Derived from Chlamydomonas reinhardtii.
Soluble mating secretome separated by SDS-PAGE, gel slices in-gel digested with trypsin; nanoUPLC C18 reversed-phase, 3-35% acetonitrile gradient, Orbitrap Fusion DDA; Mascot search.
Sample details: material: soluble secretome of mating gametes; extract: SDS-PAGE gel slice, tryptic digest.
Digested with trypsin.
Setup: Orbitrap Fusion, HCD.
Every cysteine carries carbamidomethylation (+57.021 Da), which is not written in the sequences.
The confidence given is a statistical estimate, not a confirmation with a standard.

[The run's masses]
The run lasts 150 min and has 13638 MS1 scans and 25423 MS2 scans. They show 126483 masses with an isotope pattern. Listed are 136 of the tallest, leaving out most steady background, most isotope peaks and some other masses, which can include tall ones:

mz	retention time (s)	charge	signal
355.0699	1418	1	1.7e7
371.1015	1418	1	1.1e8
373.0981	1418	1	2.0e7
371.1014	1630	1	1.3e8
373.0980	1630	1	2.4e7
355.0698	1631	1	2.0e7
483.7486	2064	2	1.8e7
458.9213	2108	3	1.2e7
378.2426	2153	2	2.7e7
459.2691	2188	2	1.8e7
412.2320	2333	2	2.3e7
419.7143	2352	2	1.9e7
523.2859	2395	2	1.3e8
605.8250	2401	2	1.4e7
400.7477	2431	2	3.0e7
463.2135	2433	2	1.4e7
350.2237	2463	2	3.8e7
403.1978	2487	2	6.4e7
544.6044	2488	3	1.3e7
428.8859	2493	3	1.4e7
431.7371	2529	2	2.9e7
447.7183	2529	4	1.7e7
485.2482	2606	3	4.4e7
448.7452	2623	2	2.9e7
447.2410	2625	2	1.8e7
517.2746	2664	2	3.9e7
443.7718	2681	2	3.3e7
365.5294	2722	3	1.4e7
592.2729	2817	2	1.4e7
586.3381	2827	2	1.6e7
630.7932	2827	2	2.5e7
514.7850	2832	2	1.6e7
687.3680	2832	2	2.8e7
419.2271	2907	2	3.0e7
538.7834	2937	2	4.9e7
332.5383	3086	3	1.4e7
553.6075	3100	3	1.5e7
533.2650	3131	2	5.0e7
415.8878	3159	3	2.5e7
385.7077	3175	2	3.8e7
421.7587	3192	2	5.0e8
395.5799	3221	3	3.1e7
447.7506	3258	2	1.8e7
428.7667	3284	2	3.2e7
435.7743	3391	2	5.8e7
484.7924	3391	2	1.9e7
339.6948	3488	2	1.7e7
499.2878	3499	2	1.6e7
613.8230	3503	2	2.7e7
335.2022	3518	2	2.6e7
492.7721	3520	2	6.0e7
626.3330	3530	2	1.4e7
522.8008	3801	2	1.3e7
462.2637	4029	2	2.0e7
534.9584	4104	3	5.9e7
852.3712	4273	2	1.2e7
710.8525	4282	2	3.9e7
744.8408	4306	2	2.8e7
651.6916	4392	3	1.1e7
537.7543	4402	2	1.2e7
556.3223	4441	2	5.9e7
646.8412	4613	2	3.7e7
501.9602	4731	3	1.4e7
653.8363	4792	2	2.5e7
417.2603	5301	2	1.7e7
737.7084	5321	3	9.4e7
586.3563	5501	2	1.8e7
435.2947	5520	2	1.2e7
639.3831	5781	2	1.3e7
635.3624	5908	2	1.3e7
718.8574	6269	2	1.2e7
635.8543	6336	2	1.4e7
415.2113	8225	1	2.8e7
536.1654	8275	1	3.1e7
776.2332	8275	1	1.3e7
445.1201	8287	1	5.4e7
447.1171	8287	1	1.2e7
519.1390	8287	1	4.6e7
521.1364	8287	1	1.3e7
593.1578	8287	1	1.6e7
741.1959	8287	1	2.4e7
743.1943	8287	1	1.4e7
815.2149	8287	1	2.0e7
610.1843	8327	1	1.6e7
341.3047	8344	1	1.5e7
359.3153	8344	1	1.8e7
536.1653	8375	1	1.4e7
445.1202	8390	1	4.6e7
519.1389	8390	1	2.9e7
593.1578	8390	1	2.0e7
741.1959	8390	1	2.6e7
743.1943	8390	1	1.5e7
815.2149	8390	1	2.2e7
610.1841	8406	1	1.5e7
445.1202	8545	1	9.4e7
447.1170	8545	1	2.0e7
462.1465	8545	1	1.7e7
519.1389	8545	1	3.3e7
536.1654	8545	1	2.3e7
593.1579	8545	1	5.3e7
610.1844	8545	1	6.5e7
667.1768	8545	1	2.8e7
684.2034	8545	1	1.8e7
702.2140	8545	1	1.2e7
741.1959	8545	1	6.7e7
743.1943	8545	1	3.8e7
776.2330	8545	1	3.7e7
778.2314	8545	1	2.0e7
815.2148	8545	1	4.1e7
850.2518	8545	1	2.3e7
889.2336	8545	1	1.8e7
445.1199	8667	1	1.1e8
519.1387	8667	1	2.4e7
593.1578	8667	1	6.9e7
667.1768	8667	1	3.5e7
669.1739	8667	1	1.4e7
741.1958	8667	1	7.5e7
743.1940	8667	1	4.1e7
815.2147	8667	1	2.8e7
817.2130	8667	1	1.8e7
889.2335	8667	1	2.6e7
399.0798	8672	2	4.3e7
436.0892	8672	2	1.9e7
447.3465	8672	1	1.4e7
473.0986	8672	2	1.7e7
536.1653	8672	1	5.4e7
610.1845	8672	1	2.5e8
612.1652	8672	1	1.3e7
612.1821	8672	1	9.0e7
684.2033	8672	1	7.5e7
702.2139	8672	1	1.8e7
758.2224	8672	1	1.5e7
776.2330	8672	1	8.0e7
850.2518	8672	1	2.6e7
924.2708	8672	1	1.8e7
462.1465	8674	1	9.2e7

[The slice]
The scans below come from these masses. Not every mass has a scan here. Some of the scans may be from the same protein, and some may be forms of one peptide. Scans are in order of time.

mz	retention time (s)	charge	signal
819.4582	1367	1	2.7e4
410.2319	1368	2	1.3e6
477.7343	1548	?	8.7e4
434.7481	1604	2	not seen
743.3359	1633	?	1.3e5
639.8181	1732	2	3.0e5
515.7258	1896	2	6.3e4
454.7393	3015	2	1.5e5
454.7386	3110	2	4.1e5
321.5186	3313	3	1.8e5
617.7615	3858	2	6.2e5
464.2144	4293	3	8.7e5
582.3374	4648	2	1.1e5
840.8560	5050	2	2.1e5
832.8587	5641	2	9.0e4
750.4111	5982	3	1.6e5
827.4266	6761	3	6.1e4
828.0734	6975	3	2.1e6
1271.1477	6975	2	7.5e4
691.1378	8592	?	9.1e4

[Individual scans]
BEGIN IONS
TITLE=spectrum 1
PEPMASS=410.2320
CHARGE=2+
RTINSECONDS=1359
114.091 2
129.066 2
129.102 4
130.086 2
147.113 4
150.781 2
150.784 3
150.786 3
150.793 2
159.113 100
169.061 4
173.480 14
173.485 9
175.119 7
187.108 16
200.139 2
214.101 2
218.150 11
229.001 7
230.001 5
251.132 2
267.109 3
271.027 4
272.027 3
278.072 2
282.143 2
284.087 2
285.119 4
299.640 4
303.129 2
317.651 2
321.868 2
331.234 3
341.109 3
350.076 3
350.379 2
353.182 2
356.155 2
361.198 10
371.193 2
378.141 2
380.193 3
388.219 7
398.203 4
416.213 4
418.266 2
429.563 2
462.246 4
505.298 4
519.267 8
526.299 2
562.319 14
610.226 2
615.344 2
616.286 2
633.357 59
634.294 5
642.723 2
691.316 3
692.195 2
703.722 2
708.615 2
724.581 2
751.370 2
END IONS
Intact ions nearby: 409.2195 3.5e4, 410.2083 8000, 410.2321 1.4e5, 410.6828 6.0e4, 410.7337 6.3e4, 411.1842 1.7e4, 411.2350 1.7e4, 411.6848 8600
Fragment annotation:
ion	m/z
y(1) +K	147.113
y(2) +A	218.150
y(3) +L	331.234
y(4) +S	418.266
y(5) +S	505.298
y(6) +G	562.319
y(7) +A	633.357
b(2) +SV	187.108
y(1)-H2O	129.102
y(1)-NH3	130.086
y(2)-H2O	200.139
y(7)-H2O	615.344
a(2)	159.113
AG internal	129.066
AGSS internal	303.129
Top hit: SVAGSSLAK
Certainty: 0.99

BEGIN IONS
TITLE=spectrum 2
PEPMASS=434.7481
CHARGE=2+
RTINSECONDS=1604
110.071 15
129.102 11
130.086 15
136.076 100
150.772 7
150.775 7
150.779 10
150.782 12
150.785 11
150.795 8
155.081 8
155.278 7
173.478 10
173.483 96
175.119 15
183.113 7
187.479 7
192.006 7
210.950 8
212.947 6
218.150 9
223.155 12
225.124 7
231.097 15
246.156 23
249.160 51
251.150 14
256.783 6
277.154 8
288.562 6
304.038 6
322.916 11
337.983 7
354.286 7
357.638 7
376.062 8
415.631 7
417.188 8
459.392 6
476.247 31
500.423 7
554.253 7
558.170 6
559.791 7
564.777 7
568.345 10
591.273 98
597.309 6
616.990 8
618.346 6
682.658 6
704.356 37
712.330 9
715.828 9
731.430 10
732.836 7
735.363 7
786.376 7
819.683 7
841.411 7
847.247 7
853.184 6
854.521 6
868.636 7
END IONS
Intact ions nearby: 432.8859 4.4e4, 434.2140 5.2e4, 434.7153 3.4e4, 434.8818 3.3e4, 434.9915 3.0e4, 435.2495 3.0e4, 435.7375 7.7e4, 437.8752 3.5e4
Fragment annotation:
ion	m/z
y(2) +AK	218.150
y(6)	618.346
y(7) +L	731.430
b(2) +HL	251.150
y(1)-H2O	129.102
y(1)-NH3	130.086
a(2)	223.155
H immonium	110.071
Top hit: HLLDTAAK
Certainty: 0.90

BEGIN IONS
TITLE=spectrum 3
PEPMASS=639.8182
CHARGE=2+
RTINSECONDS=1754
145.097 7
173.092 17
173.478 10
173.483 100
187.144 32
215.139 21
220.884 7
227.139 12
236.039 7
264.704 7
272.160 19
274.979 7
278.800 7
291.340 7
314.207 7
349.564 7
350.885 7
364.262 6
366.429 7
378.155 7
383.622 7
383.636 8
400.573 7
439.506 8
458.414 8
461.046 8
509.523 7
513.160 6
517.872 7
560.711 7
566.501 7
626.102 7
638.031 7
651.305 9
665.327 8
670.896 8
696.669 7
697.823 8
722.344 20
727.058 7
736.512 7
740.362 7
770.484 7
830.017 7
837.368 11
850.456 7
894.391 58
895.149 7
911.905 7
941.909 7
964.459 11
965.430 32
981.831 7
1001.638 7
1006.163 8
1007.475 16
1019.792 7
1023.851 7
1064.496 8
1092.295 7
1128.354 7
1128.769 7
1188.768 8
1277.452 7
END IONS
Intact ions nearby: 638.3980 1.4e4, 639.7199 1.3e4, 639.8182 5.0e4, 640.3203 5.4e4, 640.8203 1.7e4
Fragment annotation:
ion	m/z
y(7)	651.305
y(8) +A	722.344
y(9) +D	837.368
y(10) +G	894.391
y(11) +A	965.430
y(12) +V	1064.496
b(2) +TL	215.139
b(3) +V	314.207
a(2)	187.144
Top hit: TLVAGDAASSGSSR
Certainty: 0.90

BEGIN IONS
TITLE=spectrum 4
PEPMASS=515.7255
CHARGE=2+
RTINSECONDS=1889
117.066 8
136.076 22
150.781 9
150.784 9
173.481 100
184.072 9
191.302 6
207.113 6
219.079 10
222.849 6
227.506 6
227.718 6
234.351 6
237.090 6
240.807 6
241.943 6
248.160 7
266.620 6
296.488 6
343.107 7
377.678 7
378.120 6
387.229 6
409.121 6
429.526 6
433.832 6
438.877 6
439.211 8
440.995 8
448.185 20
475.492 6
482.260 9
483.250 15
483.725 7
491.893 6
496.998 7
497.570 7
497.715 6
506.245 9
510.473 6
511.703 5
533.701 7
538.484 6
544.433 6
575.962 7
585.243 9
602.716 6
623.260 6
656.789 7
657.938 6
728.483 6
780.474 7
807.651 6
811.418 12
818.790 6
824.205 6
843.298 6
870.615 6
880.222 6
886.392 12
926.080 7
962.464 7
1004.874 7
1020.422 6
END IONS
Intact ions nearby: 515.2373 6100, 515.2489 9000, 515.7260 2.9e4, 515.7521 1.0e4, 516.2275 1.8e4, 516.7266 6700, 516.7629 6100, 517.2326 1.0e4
Fragment annotation:
ion	m/z
y(2) +M(ox)A	237.090
y(4) +PN	448.185
y(5) +H	585.243
y(8) +GMI	886.392
y(2)-H2O	219.079
b(3)-H2O	184.072
a(2)	117.066
parent-CH4SO 2+	483.725
Top hit: GSGMIHPNM(ox)A
Certainty: 0.75
Other possibilities: anything else (0.25)

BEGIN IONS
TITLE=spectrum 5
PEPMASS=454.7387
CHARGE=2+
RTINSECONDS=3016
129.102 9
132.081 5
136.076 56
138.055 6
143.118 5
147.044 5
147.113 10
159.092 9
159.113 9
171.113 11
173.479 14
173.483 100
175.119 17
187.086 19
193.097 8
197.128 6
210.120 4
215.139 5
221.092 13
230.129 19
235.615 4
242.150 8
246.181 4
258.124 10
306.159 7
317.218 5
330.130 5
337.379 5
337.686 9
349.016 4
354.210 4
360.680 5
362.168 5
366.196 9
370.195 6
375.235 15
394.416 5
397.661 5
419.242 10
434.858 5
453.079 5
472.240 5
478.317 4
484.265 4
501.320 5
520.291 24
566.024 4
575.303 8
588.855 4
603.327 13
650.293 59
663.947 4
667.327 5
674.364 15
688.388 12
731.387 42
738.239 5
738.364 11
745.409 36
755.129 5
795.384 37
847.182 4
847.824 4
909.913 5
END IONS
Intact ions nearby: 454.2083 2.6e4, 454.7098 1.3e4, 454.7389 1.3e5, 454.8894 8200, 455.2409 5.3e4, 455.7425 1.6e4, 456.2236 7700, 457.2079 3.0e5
Fragment annotation:
ion	m/z
y(1) +R	175.119
y(2) +M	306.159
y(3) +L	419.242
y(4) +T	520.291
y(5) +M(ox)	667.327
y(6) +A	738.364
y(7) +G	795.384
b(2) +LG	171.113
b(3) +A	242.150
y(5)-CH4SO	603.327
y(5)-NH3	650.293
y(6)-CH4SO	674.364
y(6)-H2O 2+	360.680
y(7)-CH4SO	731.387
a(2)	143.118
Top hit: LGAM(ox)TLMR
Certainty: 0.99

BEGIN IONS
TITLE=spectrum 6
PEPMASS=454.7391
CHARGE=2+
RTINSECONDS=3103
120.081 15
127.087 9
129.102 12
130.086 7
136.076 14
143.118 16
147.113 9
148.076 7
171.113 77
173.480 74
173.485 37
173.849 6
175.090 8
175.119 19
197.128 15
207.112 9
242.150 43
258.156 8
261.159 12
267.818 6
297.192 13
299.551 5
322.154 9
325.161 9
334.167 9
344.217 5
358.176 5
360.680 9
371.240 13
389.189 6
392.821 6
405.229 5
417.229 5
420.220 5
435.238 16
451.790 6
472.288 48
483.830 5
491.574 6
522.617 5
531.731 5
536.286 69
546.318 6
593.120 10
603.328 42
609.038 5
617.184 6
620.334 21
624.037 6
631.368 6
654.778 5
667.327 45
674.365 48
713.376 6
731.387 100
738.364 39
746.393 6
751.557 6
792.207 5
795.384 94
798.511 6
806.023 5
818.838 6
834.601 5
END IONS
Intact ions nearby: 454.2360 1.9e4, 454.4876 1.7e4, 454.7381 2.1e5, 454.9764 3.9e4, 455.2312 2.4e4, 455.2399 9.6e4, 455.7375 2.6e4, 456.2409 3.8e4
Same precursor as scan 5. A modification may sit on another residue here, which would move the fragments between the two sites. Recurring here: that scan's b(2), b(3), y(1), y(5), y(6) and y(7).
Fragment annotation:
ion	m/z
y(1) +R	175.119
y(2) +M(ox)	322.154
y(3) +L	435.238
y(4) +T	536.286
y(5) +M	667.327
y(5) 2+	334.167
y(6) +A	738.364
y(7) +G	795.384
b(2) +LG	171.113
b(3) +A	242.150
y(2)-CH4SO	258.156
y(3)-CH4SO	371.240
y(3)-H2O	417.229
y(4)-CH4SO	472.288
y(5)-CH4SO	603.328
y(5)-H2O 2+	325.161
y(6)-CH4SO	674.365
y(6)-H2O 2+	360.680
y(7)-CH4SO	731.387
y(7)-H2O 2+	389.189
a(2)	143.118
Top hit: LGAMTLM(ox)R
Certainty: 0.99

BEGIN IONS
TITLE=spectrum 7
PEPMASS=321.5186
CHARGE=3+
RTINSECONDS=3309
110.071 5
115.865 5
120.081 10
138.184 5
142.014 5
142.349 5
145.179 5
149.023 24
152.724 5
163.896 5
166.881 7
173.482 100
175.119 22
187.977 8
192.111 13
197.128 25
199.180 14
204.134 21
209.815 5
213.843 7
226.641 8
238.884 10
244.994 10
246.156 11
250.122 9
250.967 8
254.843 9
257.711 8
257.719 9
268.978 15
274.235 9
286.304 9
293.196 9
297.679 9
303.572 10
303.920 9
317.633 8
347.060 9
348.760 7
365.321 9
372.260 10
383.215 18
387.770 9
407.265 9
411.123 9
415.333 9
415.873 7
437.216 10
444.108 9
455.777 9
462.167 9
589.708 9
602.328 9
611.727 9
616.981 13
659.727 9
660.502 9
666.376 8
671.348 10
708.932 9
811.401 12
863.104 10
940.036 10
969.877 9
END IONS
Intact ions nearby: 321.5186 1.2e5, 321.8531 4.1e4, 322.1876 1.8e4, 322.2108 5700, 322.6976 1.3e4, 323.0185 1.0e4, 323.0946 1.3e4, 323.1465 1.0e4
Fragment annotation: no assignments
Top hit: none found

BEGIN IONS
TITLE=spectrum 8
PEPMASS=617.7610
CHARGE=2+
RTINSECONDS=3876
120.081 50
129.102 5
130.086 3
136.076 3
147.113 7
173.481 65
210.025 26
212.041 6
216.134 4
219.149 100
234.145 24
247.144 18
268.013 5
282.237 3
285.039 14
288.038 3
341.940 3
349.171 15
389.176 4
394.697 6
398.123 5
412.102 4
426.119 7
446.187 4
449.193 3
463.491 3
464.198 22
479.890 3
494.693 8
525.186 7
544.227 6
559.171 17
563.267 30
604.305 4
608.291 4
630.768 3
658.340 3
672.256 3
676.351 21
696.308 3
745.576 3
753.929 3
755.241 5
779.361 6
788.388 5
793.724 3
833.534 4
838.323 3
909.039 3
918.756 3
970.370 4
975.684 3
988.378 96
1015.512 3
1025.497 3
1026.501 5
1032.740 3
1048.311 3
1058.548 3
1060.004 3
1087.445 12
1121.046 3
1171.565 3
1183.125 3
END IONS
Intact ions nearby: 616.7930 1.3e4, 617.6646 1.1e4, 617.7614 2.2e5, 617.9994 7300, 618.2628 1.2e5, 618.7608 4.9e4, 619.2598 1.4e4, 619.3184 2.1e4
Fragment annotation: no assignments
Top hit: no confident match

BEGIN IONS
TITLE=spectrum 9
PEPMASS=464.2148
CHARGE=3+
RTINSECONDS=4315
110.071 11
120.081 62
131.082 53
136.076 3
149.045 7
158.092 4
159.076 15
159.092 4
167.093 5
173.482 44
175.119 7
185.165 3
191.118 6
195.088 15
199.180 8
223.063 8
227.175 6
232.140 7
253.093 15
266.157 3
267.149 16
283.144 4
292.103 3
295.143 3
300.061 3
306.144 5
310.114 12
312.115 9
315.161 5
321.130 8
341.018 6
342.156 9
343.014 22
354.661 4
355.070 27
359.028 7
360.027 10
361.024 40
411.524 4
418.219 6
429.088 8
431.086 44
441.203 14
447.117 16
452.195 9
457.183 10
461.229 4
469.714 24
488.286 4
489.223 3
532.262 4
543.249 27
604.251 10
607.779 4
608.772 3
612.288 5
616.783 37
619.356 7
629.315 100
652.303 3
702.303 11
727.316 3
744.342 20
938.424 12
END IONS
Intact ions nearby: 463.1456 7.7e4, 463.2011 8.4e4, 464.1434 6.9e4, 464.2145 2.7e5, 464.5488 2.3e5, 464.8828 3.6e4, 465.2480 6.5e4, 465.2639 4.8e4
Fragment annotation:
ion	m/z
y(1) +R	175.119
y(2) +G	232.140
y(3) +W	418.219
y(4) +N	532.262
y(5) +P	629.315
y(5) 2+	315.161
y(6) +D	744.342
y(7) 2+ +H	441.203
y(8) +G	938.424
y(8) 2+	469.714
y(9) 2+ +F	543.249
y(10) 2+ +F	616.783
y(10) 3+	411.524
y(11) 2+ +A	652.303
b(2) +SA	159.076
b(3) +F	306.144
y(1)-NH3	158.092
y(5)-NH3	612.288
y(6)-NH3	727.316
y(10)-H2O 2+	607.779
a(2)	131.082
GH-CO internal	167.093
GH internal	195.088
HD internal	253.093
FF-CO internal	267.149
FF internal	295.143
GHD internal	310.114
FGH internal	342.156
FGHD internal	457.183
FFGH internal	489.223
H immonium	110.071
F immonium	120.081
W immonium	159.092
Top hit: SAFFGHDPNWGR
Certainty: 0.99

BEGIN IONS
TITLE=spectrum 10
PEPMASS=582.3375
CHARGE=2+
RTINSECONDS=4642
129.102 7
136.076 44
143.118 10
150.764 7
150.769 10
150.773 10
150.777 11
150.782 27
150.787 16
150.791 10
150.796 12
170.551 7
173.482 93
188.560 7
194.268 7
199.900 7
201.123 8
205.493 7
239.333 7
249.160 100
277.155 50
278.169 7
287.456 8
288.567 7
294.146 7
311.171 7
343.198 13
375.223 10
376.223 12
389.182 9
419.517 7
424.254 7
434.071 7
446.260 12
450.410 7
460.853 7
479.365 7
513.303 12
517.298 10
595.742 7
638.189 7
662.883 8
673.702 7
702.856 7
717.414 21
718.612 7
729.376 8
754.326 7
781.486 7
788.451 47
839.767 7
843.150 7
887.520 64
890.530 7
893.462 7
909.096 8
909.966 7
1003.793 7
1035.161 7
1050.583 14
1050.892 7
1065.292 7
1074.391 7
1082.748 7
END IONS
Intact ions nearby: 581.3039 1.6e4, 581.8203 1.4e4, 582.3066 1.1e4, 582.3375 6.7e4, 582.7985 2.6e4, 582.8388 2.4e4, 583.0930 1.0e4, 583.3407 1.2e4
Fragment annotation:
ion	m/z
y(7)	788.451
y(8) +V	887.520
y(9) +Y	1050.583
b(2) +IY	277.155
b(3) +V	376.223
a(2)	249.160
Y immonium	136.076
Top hit: IYVVAKSMPR
Certainty: 0.70
Other possibilities: anything else (0.30)

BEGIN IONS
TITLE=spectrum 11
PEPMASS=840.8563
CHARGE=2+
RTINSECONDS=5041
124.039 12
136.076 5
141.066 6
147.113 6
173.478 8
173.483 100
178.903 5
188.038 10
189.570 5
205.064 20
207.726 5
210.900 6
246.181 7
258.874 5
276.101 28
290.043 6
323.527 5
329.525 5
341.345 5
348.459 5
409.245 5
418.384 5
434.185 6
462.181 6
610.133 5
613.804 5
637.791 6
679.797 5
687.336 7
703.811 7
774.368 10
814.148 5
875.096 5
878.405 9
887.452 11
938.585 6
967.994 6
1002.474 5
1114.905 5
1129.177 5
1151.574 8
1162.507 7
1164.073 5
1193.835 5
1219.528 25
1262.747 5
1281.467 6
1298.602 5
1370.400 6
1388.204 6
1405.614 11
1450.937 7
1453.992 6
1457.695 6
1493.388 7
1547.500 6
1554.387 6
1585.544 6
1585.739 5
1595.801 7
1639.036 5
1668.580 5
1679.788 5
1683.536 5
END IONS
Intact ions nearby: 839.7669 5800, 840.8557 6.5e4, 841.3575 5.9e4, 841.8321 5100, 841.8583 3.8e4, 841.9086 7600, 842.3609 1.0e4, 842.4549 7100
Fragment annotation:
ion	m/z
y(1) +K	147.113
y(2) +V	246.181
y(3) +Y	409.245
y(5) +YD	687.336
y(6) +S	774.368
y(7) +L	887.452
y(8) +D	1002.474
y(9) +C	1162.507
y(10) +G	1219.528
y(11) +W	1405.614
b(2) +GM(ox)	205.064
b(3) +A	276.101
b(4) +W	462.181
b(2)-CH4SO	141.066
a(4)	434.185
Y immonium	136.076
Top hit: GM(ox)AWGCDLSYDYVK
Certainty: 0.99

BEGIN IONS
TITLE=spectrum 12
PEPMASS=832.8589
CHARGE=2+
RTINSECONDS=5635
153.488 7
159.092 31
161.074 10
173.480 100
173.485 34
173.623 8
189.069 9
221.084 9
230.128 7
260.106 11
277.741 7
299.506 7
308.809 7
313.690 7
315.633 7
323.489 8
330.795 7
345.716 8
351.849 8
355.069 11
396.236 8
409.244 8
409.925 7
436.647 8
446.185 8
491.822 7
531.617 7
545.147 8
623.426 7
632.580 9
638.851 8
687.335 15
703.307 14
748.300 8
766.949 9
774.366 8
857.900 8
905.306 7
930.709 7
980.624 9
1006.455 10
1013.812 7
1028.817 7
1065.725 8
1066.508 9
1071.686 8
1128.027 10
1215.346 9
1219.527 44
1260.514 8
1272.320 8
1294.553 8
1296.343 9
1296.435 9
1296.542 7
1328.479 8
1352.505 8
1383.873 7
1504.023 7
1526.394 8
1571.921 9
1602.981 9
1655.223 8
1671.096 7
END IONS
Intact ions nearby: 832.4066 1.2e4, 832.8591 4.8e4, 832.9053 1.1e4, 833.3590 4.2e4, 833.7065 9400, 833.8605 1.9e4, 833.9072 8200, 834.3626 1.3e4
Compared with scan 11, this peptide measures about 15.99 Da lighter. Shared peaks include scan 11's y(3), y(5), y(6) and y(10). Moved by the same mass: scan 11's b(2) to 189.069, b(3) to 260.106, b(4) to 446.185.
Fragment annotation:
ion	m/z
y(3) +YVK	409.244
y(5) +YD	687.335
y(6) +S	774.366
y(10)	1219.527
y(11) 2+ +W	703.307
b(2) +GM	189.069
b(3) +A	260.106
b(4) +W	446.185
a(2)	161.074
W immonium	159.092
Top hit: GMAWGCDLSYDYVK
Certainty: 0.90

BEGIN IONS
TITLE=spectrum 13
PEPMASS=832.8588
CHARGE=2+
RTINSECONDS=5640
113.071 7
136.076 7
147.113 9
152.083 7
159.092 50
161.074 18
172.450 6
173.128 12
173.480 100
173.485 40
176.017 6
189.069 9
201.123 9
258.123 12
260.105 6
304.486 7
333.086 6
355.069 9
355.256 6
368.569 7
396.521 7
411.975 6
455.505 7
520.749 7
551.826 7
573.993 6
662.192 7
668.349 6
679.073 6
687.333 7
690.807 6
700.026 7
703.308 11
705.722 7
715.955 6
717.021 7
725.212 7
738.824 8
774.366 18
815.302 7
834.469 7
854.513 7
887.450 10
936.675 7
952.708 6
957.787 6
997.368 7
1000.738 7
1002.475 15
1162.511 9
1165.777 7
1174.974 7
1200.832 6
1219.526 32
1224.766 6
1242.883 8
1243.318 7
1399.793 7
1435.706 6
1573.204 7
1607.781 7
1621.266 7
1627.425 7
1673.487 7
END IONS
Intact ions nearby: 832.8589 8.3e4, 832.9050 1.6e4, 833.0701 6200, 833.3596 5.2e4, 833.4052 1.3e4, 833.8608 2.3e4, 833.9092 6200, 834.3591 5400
Same precursor as scan 12 and at about the same time. Shared peaks include scan 12's b(2), b(3), y(5), y(6), y(10) and y(11) 2+.
Fragment annotation:
ion	m/z
y(1) +K	147.113
y(5)	687.333
y(6) +S	774.366
y(7) +L	887.450
y(8) +D	1002.475
y(9) +C	1162.511
y(10) +G	1219.526
y(11) 2+ +W	703.308
y(12) 2+ +A	738.824
b(2) +GM	189.069
b(3) +A	260.105
a(2)	161.074
GCD internal	333.086
Y immonium	136.076
W immonium	159.092
Top hit: GMAWGCDLSYDYVK
Certainty: 0.99

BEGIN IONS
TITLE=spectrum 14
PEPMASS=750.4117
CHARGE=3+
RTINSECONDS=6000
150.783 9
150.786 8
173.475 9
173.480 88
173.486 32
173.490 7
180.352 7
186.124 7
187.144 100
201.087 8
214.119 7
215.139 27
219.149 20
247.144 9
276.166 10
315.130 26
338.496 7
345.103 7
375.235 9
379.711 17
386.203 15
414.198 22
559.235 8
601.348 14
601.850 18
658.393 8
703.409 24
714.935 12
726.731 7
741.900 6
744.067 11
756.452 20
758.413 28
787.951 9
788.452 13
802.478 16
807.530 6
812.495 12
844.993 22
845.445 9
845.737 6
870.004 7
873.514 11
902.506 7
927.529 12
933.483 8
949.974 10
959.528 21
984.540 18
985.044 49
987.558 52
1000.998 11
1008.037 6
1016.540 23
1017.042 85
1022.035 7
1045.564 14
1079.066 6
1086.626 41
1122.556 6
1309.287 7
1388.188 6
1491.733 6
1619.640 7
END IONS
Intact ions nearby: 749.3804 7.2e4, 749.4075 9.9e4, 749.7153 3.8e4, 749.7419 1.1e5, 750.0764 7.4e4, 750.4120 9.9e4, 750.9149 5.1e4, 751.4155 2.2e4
Fragment annotation: no assignments
Top hit: unassigned

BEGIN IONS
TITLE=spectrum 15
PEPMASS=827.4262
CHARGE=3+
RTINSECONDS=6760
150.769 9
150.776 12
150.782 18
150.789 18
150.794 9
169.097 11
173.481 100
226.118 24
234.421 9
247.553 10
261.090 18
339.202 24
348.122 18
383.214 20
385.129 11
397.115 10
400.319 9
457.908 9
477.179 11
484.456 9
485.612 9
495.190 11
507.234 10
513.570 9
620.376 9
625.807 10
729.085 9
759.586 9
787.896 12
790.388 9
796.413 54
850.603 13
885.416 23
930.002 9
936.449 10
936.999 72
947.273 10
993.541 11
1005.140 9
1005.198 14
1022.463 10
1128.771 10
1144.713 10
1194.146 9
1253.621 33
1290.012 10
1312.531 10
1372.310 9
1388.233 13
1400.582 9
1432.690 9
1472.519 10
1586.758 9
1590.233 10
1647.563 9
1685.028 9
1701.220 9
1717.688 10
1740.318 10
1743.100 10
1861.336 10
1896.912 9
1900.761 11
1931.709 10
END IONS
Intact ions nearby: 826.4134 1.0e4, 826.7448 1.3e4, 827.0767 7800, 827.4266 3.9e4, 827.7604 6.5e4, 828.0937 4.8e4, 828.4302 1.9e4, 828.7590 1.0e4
Fragment annotation:
ion	m/z
y(3) +AHR	383.214
y(9)	885.416
y(13)	1253.621
y(16) 2+ +PQL	796.413
y(19) 2+ +PAI	936.999
y(20) 2+ +L	993.541
b(2) +ME	261.090
b(3) +S	348.122
b(4) +F	495.190
y(16)-NH3 2+	787.896
b(4)-H2O	477.179
IPQ internal	339.202
PAIPQL internal	620.376
Top hit: MESFLPAIPQLPASLGASTADAHR
Certainty: 0.90

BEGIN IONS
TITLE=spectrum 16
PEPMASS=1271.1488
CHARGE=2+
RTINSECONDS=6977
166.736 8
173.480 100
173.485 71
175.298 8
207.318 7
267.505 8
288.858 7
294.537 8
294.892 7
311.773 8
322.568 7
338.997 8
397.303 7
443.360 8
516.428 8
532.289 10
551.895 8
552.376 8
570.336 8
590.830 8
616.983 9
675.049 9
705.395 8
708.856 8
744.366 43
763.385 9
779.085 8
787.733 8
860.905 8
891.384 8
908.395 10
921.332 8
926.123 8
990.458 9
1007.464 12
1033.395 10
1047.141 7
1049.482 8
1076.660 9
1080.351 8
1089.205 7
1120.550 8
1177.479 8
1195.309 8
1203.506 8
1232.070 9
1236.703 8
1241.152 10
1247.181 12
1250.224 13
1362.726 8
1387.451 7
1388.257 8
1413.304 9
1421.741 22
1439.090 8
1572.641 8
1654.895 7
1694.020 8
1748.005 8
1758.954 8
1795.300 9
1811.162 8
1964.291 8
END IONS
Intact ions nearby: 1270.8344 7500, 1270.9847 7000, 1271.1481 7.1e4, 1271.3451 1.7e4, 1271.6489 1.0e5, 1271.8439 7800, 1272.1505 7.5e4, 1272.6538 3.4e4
Fragment annotation:
ion	m/z
y(5)	532.289
y(7) +PD	744.366
y(14)	1421.741
b(9)	908.395
b(10) +V	1007.464
b(11) +I	1120.550
Top hit: AVSTDAESFVIPAAPDLIPDGAWAK
Certainty: 0.60
Other possibilities: anything else (0.40)

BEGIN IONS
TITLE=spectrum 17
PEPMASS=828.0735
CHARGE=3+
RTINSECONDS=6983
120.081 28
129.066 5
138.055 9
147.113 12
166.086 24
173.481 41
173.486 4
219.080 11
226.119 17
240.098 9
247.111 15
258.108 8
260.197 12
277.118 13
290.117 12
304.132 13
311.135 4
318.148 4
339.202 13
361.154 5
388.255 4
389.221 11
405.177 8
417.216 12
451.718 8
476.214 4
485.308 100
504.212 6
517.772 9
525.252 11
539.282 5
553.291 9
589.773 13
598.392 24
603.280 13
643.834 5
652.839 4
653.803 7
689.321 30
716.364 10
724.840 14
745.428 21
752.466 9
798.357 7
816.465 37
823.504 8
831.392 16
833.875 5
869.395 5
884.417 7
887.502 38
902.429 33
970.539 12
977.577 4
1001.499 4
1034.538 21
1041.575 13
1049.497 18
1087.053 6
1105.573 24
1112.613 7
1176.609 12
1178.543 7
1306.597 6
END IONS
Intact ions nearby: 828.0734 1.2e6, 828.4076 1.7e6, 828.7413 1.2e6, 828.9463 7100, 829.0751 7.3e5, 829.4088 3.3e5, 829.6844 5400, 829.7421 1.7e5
Fragment annotation:
ion	m/z
y(11)	1034.538
y(11) 2+	517.772
y(12) +A	1105.573
y(12) 2+	553.291
y(13) +A	1176.609
b(14)	1306.597
y(11)-CH4SO	970.539
y(12)-CH4SO	1041.575
y(13)-CH4SO	1112.613
F immonium	120.081
Top hit: GGM(ox)LSSQGVSPAFAAAASAM(ox)AKAAAAR
Certainty: 0.55
Other possibilities: anything else (0.45)

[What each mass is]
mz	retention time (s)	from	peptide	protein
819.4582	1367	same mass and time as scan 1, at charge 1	SVAGSSLAK	Arginine biosynthesis bifunctional protein ArgJ, chloroplastic (A0A2K3CSB8)
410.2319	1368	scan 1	SVAGSSLAK	Arginine biosynthesis bifunctional protein ArgJ, chloroplastic (A0A2K3CSB8)
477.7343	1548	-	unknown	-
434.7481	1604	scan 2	HLLDTAAK	Alpha N-terminal protein methyltransferase 1 (A0A2K3DNL8)
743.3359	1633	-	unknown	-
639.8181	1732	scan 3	TLVAGDAASSGSSR	CoA carboxyltransferase N-terminal domain-containing protein (A0A2K3D1L8)
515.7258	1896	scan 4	GSGMIHPNM(ox)A (uncertain)	Arginine biosynthesis bifunctional protein ArgJ, chloroplastic (A0A2K3CSB8), if the peptide is right
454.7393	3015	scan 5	LGAM(ox)TLMR	Arginine biosynthesis bifunctional protein ArgJ, chloroplastic (A0A2K3CSB8)
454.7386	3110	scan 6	LGAMTLM(ox)R	Arginine biosynthesis bifunctional protein ArgJ, chloroplastic (A0A2K3CSB8)
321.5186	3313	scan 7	unknown	-
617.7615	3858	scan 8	unknown	-
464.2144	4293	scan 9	SAFFGHDPNWGR	Arginine biosynthesis bifunctional protein ArgJ, chloroplastic (A0A2K3CSB8)
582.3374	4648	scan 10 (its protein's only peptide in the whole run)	IYVVAKSMPR (uncertain)	C.smithii, mobile intron of apocytochrome b protein (Q06824), if the peptide is right (rests on one peptide)
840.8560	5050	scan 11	GM(ox)AWGCDLSYDYVK	Arginine biosynthesis bifunctional protein ArgJ, chloroplastic (A0A2K3CSB8)
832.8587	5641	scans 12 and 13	GMAWGCDLSYDYVK	Arginine biosynthesis bifunctional protein ArgJ, chloroplastic (A0A2K3CSB8)
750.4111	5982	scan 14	unknown	-
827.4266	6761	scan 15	MESFLPAIPQLPASLGASTADAHR	Arginine biosynthesis bifunctional protein ArgJ, chloroplastic (A0A2K3CSB8)
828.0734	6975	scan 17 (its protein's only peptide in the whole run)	GGM(ox)LSSQGVSPAFAAAASAM(ox)AKAAAAR (uncertain)	Protein kinase domain-containing protein (A0A2K3DWD5), if the peptide is right (rests on one peptide)
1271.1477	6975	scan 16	AVSTDAESFVIPAAPDLIPDGAWAK (uncertain)	Arginine biosynthesis bifunctional protein ArgJ, chloroplastic (A0A2K3CSB8), if the peptide is right
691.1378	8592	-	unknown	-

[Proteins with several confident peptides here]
- Scans 1, 5, 6, 9, 11, 12, 13 and 15: 5 peptides of Arginine biosynthesis bifunctional protein ArgJ, chloroplastic (CHLRE_16g694850v5, A0A2K3CSB8). These scans cover residues 177-200, 357-377, 398-405 and 444-457 of its 464 residues. Scans 4 and 16 may belong here too.